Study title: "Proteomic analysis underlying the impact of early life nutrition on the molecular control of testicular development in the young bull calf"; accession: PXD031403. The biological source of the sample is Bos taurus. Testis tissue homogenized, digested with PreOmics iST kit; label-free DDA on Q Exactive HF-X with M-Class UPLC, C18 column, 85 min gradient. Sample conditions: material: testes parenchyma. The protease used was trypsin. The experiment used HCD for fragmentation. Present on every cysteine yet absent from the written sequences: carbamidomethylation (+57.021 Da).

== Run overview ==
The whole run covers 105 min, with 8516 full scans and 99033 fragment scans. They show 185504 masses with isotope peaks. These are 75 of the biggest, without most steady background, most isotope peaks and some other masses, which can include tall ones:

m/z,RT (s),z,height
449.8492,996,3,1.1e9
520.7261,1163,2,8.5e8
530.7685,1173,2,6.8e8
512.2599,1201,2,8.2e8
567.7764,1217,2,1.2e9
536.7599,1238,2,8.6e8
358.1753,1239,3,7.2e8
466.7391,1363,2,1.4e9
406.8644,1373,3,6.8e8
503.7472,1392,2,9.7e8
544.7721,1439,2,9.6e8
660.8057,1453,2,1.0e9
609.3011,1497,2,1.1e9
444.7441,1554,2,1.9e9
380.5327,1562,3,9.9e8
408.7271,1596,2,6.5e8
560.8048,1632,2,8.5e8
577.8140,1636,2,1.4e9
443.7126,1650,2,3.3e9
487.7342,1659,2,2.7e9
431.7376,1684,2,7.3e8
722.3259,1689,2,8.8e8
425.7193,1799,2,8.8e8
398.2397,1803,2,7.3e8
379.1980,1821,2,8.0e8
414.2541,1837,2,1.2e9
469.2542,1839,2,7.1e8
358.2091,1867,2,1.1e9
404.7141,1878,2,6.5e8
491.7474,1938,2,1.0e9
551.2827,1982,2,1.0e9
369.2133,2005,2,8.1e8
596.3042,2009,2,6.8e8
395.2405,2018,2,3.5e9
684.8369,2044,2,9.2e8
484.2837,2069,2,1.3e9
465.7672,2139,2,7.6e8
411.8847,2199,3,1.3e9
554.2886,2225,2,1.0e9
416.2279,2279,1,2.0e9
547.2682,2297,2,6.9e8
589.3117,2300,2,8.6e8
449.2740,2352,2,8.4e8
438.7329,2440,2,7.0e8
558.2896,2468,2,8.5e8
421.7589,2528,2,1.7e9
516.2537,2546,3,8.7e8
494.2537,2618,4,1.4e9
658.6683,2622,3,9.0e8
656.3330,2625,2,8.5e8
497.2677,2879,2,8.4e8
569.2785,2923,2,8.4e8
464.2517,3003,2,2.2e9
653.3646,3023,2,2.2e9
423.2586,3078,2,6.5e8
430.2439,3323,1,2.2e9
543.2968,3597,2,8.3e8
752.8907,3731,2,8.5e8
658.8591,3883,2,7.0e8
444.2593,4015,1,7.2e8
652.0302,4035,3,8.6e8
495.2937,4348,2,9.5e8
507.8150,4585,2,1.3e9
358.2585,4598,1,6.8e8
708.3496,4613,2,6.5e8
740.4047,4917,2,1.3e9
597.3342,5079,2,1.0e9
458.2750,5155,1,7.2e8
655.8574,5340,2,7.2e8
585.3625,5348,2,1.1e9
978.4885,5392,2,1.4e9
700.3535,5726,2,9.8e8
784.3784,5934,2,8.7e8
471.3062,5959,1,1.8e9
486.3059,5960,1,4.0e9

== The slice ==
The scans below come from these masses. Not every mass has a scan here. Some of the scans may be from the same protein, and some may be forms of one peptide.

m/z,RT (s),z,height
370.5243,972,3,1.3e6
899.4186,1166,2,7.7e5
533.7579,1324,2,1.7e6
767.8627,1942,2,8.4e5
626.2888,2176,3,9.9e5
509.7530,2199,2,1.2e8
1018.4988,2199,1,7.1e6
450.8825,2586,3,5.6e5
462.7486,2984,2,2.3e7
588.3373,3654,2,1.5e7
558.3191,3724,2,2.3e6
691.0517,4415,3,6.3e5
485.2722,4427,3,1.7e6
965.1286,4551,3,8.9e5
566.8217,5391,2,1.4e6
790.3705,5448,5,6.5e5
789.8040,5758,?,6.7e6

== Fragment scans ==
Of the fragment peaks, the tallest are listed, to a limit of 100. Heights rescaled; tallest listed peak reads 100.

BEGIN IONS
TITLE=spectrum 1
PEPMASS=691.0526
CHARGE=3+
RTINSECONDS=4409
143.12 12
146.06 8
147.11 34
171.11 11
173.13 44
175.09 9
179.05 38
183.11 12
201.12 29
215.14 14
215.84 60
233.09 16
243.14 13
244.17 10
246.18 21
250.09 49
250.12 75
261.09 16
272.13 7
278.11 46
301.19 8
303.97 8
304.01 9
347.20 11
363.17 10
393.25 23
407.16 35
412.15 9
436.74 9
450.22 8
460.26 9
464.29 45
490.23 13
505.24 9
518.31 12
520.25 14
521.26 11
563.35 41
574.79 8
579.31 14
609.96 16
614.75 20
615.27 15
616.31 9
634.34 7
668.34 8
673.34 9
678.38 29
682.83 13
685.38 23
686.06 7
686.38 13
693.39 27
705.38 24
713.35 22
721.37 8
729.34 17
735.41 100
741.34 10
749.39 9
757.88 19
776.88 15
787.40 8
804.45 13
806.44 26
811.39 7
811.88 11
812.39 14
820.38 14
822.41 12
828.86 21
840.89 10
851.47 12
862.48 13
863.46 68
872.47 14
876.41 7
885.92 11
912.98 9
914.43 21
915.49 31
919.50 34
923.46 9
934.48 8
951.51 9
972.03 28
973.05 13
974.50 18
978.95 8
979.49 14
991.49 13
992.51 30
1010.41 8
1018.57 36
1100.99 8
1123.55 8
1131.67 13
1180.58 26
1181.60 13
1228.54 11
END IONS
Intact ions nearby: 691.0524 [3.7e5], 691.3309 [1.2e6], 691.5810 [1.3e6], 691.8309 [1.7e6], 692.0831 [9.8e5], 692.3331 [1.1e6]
Best candidate: KLELSDNRISGGLEVLAEK
Confidence: 90%
Protein: Acidic leucine-rich nuclear phosphoprotein 32 family member A (ANP32A, P51122)
Peak labels:
- y(1), 147.11
- y(17)^2, 915.49
- y(18)^2, 972.03
- y(13)^2, 693.39
- b(15)^2, 806.44
- parent-NH3^3, 685.38
- b(6), 686.38
- y(3), 347.20

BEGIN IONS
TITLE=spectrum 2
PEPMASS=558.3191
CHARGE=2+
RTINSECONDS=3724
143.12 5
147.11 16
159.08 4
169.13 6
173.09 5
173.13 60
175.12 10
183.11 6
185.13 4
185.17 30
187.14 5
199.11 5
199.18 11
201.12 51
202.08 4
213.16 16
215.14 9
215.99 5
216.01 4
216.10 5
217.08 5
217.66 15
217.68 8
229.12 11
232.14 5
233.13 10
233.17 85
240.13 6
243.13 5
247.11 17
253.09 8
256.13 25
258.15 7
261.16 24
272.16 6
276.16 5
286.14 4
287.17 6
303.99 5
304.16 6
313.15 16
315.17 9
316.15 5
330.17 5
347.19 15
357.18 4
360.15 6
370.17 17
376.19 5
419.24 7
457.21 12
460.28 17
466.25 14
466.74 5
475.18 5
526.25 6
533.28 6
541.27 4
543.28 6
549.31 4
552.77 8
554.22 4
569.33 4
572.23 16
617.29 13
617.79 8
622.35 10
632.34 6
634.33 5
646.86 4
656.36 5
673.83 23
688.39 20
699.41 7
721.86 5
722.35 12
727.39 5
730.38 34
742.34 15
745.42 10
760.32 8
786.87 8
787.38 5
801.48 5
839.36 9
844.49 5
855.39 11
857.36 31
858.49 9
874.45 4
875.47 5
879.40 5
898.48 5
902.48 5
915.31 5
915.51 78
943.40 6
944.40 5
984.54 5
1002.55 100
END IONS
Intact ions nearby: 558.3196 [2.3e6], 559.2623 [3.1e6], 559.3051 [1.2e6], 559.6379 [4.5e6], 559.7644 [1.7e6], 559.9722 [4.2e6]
Best candidate: ISGGLEVLAEK
Confidence: 99%
Protein: Acidic leucine-rich nuclear phosphoprotein 32 family member A (ANP32A, P51122)
Peak labels:
- y(10), 1002.55
- y(9), 915.51
- a(2), 173.13
- b(2), 201.12
- y(6), 688.39
- y(4), 460.28
- y(1), 147.11
- y(3), 347.19
- y(8), 858.49
- b(4), 315.17
- b(3), 258.15
- b(2)-H2O, 183.11
- b(3)-H2O, 240.13
- a(4), 287.17
- y(10)-H2O, 984.54
- y(7), 801.48
- y(2), 276.16
- y(9)-NH3, 898.48
- y(3)-NH3, 330.17
- b(7), 656.36
- parent-H2O^2, 549.31
- internal-SGG, 202.08
- internal-GGLE, 357.18

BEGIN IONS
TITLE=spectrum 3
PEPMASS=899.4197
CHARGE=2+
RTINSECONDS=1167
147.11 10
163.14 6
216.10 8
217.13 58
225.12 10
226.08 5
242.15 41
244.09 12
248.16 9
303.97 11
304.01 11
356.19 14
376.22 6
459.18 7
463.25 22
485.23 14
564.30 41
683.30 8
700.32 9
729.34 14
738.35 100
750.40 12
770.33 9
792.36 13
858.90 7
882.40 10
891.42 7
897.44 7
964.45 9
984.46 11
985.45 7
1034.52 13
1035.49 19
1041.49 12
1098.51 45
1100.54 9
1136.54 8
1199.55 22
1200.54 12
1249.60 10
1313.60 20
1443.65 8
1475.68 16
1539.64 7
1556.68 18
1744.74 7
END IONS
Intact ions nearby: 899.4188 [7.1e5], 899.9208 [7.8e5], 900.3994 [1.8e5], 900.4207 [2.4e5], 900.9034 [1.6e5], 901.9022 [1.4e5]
Best candidate: LQNENTGGSM[Oxidation]SVTSQTK
Confidence: 99%
Protein: PWWP domain containing 3B (PWWP3B, E1BJ16)
Peak labels:
- y(11), 1098.51
- y(5), 564.30
- b(2), 242.15
- y(12), 1199.55
- y(4), 463.25
- y(13), 1313.60
- y(15), 1556.68
- b(4), 485.23
- b(3), 356.19
- y(11)-CH4SO, 1034.52
- y(10), 1041.49
- y(7), 750.40
- internal-NE, 244.09
- y(9), 984.46
- y(13)-CH4SO, 1249.60
- y(1), 147.11
- b(2)-NH3, 225.12
- y(15)-NH3^2, 770.33
- y(2), 248.16
- b(6), 700.32
- internal-NT, 216.10
- b(6)-NH3, 683.30
- y(15)-NH3, 1539.64
- internal-NENT, 459.18
- y(8), 897.44
- y(3), 376.22
- internal-NE-H2O, 226.08

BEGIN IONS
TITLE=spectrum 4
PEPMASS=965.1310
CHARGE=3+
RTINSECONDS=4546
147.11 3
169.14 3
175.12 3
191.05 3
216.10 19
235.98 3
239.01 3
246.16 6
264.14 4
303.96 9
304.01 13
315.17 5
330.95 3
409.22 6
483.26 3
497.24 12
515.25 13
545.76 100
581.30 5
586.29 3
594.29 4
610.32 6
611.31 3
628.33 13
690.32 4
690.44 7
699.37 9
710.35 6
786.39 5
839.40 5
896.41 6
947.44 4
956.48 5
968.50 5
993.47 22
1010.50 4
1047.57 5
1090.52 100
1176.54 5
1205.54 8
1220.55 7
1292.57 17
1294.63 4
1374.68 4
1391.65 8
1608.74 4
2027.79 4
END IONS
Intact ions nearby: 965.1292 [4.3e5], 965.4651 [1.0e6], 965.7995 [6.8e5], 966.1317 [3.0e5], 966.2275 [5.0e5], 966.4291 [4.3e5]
Best candidate: SQVEAIASSLATQSEVSDPPGEETAYAR
Confidence: 99%
Protein: PWWP domain containing 3B (PWWP3B, E1BJ16)
Peak labels:
- y(10)^2, 545.76
- y(10), 1090.52
- y(9), 993.47
- b(2), 216.10
- y(12), 1292.57
- b(6), 628.33
- b(5), 515.25
- y(9)^2, 497.24
- b(7), 699.37
- y(11), 1205.54
- y(13), 1391.65
- y(6), 710.35
- y(2), 246.16
- y(3), 409.22
- b(6)-H2O, 610.32
- y(8), 896.41
- y(5), 581.30
- b(3), 315.17
- b(10)-H2O, 968.50
- y(7), 839.40
- y(1), 175.12

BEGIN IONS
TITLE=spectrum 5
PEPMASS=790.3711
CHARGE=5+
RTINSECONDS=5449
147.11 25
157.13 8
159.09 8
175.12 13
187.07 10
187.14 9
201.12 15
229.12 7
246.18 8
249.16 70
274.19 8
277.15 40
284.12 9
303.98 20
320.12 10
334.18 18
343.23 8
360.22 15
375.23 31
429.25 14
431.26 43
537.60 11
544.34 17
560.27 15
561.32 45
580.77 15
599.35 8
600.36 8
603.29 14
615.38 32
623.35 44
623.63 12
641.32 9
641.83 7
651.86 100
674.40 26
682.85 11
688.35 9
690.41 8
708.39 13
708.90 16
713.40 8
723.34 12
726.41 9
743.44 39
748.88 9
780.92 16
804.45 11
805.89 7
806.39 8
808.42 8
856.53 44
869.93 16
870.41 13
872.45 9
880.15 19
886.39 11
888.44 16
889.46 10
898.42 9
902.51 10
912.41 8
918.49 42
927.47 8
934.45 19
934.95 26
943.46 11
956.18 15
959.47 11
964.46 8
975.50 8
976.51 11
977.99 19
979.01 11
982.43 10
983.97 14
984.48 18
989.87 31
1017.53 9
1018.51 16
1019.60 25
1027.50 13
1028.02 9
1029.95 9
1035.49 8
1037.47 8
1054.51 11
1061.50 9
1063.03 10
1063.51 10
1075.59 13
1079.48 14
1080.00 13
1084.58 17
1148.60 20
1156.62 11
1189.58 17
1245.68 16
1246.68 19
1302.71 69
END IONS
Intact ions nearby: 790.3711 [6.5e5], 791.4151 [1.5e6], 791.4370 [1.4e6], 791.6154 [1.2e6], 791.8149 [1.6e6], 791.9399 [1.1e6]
Best candidate: NLHTHHFPSPLTNNQEVSAFGEDGEGDDLDLWTVR
Confidence: 99%
Protein: Stromal cell-derived factor 2-like protein 1 (SDF2L1, Q3T083)
Peak labels:
- y(4), 561.32
- y(3), 375.23
- b(16)^2 13C, 934.95
- y(5), 674.40
- b(16)^2, 934.45
- b(8), 984.48
- y(10), 1189.58
- b(15)^2, 869.93
- b(18)-H2O^2, 1018.51
- b(17)^2, 983.97
- b(5), 603.29
- y(1), 175.12
- b(18)^2, 1027.50
- b(7)-NH3, 870.41
- b(6)-NH3, 723.34
- b(14)^3, 537.60
- b(12)-H2O^2, 682.85
- b(19)-NH3^2, 1054.51
- b(19)^2, 1063.03
- y(7), 902.51
- y(18)-H2O^2, 982.43
- b(11)^2, 641.32
- b(13)^2, 748.88
- y(8), 1017.53
- y(2), 274.19
- y(16)^2, 912.41
- b(14)^2 13C, 806.39
- imm(W), 159.09
- b(14)^2, 805.89
Further peaks fit a co-eluting peptide: YLGPEYLQAIANVK/2 at m/z 789.93, with y(1) 147.11, y(2) 246.18, b(2) 277.15, b(3) 334.18, y(3) 360.22, y(4) 431.26, y(5) 544.34, b(5) 560.27, y(6) 615.38, y(7) 743.44, b(10) 1148.60, y(11) 1245.68, y(12) 1302.71

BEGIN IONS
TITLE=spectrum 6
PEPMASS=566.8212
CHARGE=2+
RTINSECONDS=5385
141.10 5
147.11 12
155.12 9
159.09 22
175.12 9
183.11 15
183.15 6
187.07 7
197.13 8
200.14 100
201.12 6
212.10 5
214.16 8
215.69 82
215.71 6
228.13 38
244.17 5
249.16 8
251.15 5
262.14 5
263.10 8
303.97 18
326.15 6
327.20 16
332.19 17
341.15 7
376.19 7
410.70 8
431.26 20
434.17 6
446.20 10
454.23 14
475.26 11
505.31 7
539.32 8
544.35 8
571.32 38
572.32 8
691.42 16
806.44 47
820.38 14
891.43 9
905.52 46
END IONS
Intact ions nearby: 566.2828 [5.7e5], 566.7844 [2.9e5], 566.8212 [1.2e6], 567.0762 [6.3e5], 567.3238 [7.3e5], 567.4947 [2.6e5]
Best candidate: NLVDFIVNAK
Confidence: 99%
Protein: PWWP domain containing 3B (PWWP3B, E1BJ16)
Peak labels:
- a(2), 200.14
- y(7), 806.44
- y(8), 905.52
- b(2), 228.13
- y(4), 431.26
- y(3), 332.19
- y(6), 691.42
- b(3), 327.20
- y(1), 147.11
- internal-LVDF, 475.26
- y(5), 544.35
- internal-DF, 263.10
- internal-DFI, 376.19
- y(2)-NH3, 201.12

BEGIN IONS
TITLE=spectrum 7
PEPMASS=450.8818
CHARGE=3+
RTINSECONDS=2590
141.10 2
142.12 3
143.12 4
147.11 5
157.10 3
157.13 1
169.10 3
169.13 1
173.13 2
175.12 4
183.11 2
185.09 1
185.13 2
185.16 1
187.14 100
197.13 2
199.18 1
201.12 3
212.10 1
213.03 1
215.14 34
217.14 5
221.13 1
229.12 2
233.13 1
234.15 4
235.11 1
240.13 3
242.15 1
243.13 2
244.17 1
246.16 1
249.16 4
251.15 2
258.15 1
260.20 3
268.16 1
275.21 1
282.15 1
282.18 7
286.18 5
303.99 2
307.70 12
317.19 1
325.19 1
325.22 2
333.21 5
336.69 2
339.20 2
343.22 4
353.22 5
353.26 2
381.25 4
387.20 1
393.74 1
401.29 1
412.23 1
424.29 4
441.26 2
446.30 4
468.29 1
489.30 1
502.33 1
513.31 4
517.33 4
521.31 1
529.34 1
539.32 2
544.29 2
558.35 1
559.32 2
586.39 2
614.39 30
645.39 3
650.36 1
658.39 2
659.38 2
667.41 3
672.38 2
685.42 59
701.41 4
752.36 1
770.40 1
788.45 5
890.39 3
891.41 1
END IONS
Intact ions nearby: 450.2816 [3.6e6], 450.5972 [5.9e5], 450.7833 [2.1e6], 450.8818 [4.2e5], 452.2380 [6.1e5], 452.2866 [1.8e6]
Best candidate: SPYITDFDHQK
Confidence: 90%
Protein: Nucleolar protein 8 (NOL8, F1MRB9)
Peak labels:
- y(1), 147.11
- y(7), 890.39
- a(2), 157.10
- b(2), 185.09
- y(3), 412.23
- y(2)-NH3, 258.15
Further peaks fit a co-eluting peptide: TIAPALVSK/2 at m/z 450.28, with b(2) 215.14, y(2) 234.15, b(3) 286.18, y(3) 333.21, y(4) 446.30, y(5) 517.33, y(6) 614.39, y(7) 685.42

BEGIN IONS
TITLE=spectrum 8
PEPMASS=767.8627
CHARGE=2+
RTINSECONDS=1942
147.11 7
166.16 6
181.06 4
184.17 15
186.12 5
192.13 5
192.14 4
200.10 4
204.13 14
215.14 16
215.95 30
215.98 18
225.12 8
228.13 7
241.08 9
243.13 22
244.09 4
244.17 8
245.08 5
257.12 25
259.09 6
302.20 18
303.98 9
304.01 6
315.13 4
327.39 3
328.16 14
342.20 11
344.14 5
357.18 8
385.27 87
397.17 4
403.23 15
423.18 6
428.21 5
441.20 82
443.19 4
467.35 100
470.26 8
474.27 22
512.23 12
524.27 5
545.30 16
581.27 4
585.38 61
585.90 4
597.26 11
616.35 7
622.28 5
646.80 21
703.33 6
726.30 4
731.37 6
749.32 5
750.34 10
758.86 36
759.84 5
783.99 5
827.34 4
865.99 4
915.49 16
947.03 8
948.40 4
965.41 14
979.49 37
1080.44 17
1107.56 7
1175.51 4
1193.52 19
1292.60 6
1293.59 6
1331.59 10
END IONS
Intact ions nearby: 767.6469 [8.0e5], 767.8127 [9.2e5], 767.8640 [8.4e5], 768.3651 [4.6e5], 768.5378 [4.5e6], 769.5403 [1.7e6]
Best candidate: ELVLDN[Deamidated]CRSNEGK
Confidence: 45%
Other candidates: ELVLDNCRSN[Deamidated]EGK, probability 40%
Localization is not certain.
Protein: Acidic leucine-rich nuclear phosphoprotein 32 family member A (ANP32A, P51122)
Peak labels (first sequence):
- parent-H2O^2, 758.86
- b(2), 243.13
- y(11)^2, 646.80
- y(10), 1193.52
- y(9), 1080.44
- a(2), 215.14
- y(8), 965.41
- y(2), 204.13
- b(3), 342.20
- y(10)^2, 597.26
- b(11), 1331.59
- b(2)-H2O, 225.12
- y(1), 147.11
- y(2)-H2O, 186.12
- internal-LDN[Deamidated], 344.14
- y(10)-H2O, 1175.51

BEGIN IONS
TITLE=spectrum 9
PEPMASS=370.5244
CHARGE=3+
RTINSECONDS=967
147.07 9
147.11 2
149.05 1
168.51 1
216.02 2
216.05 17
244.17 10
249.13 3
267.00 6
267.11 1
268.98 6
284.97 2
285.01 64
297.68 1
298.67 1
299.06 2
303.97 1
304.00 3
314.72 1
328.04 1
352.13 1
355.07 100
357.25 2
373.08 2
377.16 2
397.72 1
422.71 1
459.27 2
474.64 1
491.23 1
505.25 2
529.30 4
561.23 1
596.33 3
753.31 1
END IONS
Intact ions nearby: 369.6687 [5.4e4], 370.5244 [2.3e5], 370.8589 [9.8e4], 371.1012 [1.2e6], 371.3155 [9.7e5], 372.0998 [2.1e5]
Best candidate: KHEGEGDLPK
Confidence: 90%
Protein: PWWP domain containing 3B (PWWP3B, E1BJ16)
Peak labels:
- y(2), 244.17
- y(5), 529.30
- b(2)-NH3, 249.13
- y(1), 147.11
- b(7)^2, 377.16
- y(3), 357.25
- b(7), 753.31
- y(9)^2, 491.23

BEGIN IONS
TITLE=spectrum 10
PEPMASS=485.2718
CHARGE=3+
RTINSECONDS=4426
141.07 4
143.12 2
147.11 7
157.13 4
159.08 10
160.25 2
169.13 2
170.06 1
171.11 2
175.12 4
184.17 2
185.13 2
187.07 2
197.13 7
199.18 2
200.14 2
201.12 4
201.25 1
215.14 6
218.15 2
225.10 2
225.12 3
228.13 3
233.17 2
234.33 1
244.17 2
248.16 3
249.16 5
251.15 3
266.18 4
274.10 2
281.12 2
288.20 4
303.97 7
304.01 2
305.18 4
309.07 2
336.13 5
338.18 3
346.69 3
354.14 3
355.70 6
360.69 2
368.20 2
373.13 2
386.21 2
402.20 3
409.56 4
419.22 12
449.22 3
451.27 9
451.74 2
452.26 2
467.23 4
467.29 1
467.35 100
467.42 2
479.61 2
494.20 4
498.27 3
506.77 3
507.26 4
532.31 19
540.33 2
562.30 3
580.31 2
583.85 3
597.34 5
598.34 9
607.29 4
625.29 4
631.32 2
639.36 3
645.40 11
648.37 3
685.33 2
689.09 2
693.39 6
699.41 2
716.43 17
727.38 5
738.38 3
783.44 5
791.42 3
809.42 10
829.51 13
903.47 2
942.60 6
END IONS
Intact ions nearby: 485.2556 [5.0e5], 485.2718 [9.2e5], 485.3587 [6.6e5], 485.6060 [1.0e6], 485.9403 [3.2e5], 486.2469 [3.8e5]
Best candidate: GTESHLLAILNGTK
Confidence: 99%
Protein: PWWP domain containing 3B (PWWP3B, E1BJ16)
Peak labels:
- y(5), 532.31
- y(7), 716.43
- y(8), 829.51
- y(4), 419.22
- y(6), 645.40
- b(8), 809.42
- b(2), 159.08
- internal-SHLL, 451.27
- y(1), 147.11
- y(9), 942.60
- internal-ESH-H2O, 336.13
- y(3), 305.18
- b(6), 625.29
- internal-ESHL, 467.23
- b(2)-H2O, 141.07
- b(5)-H2O, 494.20
- b(6)-H2O, 607.29
- y(11)^2, 583.85
- y(12)-H2O^2, 639.36
- y(4)-NH3, 402.20
- internal-SHL, 338.18
- y(2), 248.16
- y(12)^2, 648.37
- b(7), 738.38
- internal-ESH, 354.14
- y(10)^2, 540.33
- internal-LNGT, 386.21
- b(7)-H2O^2, 360.69
- y(7)-NH3, 699.41

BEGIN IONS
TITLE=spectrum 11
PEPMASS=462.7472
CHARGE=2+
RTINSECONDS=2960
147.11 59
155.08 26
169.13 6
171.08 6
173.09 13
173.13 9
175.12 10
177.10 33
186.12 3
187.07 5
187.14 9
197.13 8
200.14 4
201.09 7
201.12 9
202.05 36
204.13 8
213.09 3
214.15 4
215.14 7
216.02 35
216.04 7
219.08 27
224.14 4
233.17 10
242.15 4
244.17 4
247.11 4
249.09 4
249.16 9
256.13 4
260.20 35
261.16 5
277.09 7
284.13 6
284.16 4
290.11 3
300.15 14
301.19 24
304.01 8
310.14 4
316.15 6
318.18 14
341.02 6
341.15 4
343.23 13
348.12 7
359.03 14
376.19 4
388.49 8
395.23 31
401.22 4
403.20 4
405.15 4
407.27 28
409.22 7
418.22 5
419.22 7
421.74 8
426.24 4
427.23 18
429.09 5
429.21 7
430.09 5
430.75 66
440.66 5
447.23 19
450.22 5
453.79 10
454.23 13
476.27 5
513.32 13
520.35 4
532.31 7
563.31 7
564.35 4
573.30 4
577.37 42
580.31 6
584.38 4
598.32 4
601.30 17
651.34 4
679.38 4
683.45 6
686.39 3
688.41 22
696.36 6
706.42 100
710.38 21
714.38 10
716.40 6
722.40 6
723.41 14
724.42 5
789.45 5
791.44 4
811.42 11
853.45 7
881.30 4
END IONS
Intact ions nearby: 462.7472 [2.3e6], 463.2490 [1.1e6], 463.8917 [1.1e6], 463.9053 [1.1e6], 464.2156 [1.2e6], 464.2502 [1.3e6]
Best candidate: AM[Oxidation]EGIFIK
Confidence: 99%
Protein: Stromal cell-derived factor 2-like protein 1 (SDF2L1, Q3T083)
Peak labels:
- y(6), 706.42
- parent-CH4SO^2, 430.75
- y(1), 147.11
- y(5), 577.37
- y(2), 260.20
- y(7)-CH4SO^2, 395.23
- y(3), 407.27
- b(2), 219.08
- b(2)-CH4SO, 155.08
- y(6)-H2O, 688.41
- internal-EGIF, 447.23
- y(7)^2, 427.23
- b(6)-CH4SO, 601.30
- internal-GIF, 318.18
- internal-EGI, 300.15
- parent-NH3^2, 454.23
- b(7)-CH4SO, 714.38
- b(3), 348.12
- y(7), 853.45
- b(3)-CH4SO, 284.13
- y(7)-CH4SO, 789.45
- b(4), 405.15
- y(4), 520.35
- b(4)-CH4SO, 341.15

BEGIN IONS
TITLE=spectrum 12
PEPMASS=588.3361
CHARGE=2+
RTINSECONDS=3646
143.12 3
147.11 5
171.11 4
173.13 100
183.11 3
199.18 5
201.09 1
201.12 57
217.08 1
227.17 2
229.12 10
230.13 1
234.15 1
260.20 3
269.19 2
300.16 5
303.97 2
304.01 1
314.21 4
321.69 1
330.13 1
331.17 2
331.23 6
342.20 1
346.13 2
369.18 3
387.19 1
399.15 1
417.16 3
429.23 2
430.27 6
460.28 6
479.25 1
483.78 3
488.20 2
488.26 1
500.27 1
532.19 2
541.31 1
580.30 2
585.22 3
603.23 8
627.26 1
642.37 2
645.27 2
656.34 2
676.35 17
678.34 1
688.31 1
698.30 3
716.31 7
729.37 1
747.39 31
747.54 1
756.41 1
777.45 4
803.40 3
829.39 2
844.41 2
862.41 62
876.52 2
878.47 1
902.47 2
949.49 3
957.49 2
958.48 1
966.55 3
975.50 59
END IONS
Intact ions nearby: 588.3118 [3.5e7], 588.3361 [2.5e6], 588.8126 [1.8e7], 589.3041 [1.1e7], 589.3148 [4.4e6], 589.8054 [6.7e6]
Best candidate: VAEVTFVPVSK
Confidence: 90%
Protein: Selenocysteine lyase (SCLY, A2VDS1)
Peak labels:
- y(4), 430.27
- y(1), 147.11
- b(3), 300.16
- y(7), 777.45
- b(2), 171.11
- a(2), 143.12
- y(8), 876.52
- b(5), 500.27
- y(2), 234.15

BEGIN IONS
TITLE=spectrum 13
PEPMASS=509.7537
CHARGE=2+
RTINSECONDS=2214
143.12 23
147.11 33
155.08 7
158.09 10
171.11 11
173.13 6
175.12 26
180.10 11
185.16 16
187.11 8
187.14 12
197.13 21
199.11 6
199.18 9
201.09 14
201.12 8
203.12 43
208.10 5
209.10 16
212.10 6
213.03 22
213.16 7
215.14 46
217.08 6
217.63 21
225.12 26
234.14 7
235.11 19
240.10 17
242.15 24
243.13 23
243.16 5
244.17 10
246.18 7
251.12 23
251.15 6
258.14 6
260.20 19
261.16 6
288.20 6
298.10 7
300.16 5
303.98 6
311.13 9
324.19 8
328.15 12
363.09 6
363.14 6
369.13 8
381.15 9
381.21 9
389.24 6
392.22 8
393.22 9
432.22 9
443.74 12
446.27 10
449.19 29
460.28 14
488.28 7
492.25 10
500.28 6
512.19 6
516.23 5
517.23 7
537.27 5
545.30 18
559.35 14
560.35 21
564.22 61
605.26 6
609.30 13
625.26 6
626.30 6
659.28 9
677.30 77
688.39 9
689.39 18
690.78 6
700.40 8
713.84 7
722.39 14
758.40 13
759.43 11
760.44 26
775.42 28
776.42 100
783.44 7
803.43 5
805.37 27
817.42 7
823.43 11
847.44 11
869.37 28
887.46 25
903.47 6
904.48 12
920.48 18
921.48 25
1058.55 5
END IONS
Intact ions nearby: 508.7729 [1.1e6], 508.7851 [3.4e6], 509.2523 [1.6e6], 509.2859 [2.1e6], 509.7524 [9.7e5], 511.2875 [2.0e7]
Best candidate: ELVLDNCR
Confidence: 98%
Protein: Acidic leucine-rich nuclear phosphoprotein 32 family member A (ANP32A, P51122)
Peak labels:
- y(5), 677.30
- y(4), 564.22
- a(2), 215.14
- y(3), 449.19
- y(1), 175.12
- b(2)-H2O, 225.12
- b(2), 243.13
- y(1)-NH3, 158.09
- b(3)-H2O, 324.19
Further peaks fit a co-eluting peptide: VCHAHPTLSEAFR/3 at m/z 508.92, with y(3) 393.22, b(5) 605.26, y(5) 609.30, y(6) 722.39, y(7) 823.43, y(8) 920.48

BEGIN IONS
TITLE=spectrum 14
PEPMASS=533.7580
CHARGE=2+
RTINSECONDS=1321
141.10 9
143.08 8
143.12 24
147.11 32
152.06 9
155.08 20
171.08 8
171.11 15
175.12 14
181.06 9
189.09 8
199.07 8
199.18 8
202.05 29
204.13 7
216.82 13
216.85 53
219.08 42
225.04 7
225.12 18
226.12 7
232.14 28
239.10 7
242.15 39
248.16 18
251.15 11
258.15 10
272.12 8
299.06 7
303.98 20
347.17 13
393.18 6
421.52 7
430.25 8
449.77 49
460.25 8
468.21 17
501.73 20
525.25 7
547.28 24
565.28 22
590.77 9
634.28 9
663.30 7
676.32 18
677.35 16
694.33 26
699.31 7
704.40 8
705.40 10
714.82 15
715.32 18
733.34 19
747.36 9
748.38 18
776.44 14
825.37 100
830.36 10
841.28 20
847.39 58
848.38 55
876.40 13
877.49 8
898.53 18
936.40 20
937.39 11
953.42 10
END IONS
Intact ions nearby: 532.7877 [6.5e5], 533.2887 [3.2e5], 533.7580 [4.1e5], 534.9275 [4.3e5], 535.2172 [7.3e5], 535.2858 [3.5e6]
Best candidate: IQMESTETK
Confidence: 99%
Protein: PWWP domain containing 3B (PWWP3B, E1BJ16)
Peak labels:
- y(7), 825.37
- b(2), 242.15
- y(1), 147.11
- y(6), 694.33
- y(5), 565.28
- y(8)-NH3, 936.40
- b(2)-NH3, 225.12
- y(2), 248.16
- y(6)-H2O, 676.32
- y(8)-H2O^2, 468.21
- y(8), 953.42
- parent-NH3^2, 525.25

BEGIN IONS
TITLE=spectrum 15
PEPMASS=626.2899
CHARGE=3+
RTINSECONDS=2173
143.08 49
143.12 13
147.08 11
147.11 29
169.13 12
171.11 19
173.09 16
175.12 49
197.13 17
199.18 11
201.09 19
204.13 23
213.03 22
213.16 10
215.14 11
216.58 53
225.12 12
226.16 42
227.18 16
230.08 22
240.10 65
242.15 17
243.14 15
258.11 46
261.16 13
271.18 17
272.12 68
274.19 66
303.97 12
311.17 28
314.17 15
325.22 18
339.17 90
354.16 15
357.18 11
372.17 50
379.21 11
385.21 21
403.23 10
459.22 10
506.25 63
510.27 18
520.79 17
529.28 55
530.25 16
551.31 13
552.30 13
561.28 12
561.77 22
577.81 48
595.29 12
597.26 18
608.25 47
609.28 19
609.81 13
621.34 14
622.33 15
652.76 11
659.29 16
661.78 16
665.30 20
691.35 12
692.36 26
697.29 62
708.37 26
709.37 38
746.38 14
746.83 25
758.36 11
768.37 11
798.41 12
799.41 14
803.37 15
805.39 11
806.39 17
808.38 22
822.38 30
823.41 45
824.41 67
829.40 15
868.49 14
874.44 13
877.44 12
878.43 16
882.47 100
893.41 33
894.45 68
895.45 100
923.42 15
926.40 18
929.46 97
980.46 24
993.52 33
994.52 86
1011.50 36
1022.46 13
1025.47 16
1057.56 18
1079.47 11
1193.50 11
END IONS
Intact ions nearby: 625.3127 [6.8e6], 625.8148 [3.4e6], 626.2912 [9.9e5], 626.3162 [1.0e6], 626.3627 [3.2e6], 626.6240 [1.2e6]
Best candidate: AAELVAENGEAYEAHM[Oxidation]R
Confidence: 90%
Protein: Selenocysteine lyase (SCLY, A2VDS1)
Peak labels:
- b(3), 272.12
- y(12)^2, 697.29
- b(2), 143.08
- y(1), 175.12
- y(13)^2, 746.83
- b(4), 385.21
- y(12)-CH4SO^2, 665.30
- y(10)^2, 597.26
- y(5), 659.29
- y(4), 530.25
- y(11)^2, 661.78
- y(14)^2, 803.37
- y(7)-CH4SO, 829.40
- b(8), 798.41
- y(5)-CH4SO, 595.29
- y(9), 1079.47
- y(10), 1193.50
- y(11)-H2O^2, 652.76
- y(6)-CH4SO, 758.36
- y(3), 459.22

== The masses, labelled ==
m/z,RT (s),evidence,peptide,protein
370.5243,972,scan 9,KHEGEGDLPK,PWWP3B
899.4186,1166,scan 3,LQNENTGGSM[Oxidation]SVTSQTK,PWWP3B
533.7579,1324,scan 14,IQMESTETK,PWWP3B
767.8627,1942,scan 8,ELVLDN[Deamidated]CRSNEGK (site uncertain),ANP32A
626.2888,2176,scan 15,AAELVAENGEAYEAHM[Oxidation]R,SCLY
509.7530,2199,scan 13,ELVLDNCR,ANP32A
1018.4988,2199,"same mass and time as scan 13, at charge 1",ELVLDNCR,ANP32A
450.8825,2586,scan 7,SPYITDFDHQK,NOL8
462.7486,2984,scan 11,AM[Oxidation]EGIFIK,SDF2L1
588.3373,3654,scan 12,VAEVTFVPVSK,SCLY
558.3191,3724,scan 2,ISGGLEVLAEK,ANP32A
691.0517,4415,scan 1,KLELSDNRISGGLEVLAEK,ANP32A
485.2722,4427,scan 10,GTESHLLAILNGTK,PWWP3B
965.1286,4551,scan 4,SQVEAIASSLATQSEVSDPPGEETAYAR,PWWP3B
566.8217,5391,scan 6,NLVDFIVNAK,PWWP3B
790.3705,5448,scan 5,NLHTHHFPSPLTNNQEVSAFGEDGEGDDLDLWTVR,SDF2L1
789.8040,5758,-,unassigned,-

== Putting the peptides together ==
- Scans 1, 2, 8 and 13: 4 peptides of Acidic leucine-rich nuclear phosphoprotein 32 family member A (ANP32A, P51122). These scans cover residues 21-33 and 68-86 of its 249 residues.
- Scans 3, 4, 6, 9, 10 and 14: 6 peptides of PWWP domain containing 3B (PWWP3B, E1BJ16). These scans cover residues 48-56, 61-88, 136-145, 515-531 and 553-576 of its 694 residues.
- Scans 5 and 11: 2 peptides of Stromal cell-derived factor 2-like protein 1 (SDF2L1, Q3T083). These scans cover residues 114-148 and 202-209 of its 221 residues.
- Scans 12 and 15: 2 peptides of Selenocysteine lyase (SCLY, A2VDS1). These scans cover residues 153-163 and 301-317 of its 437 residues.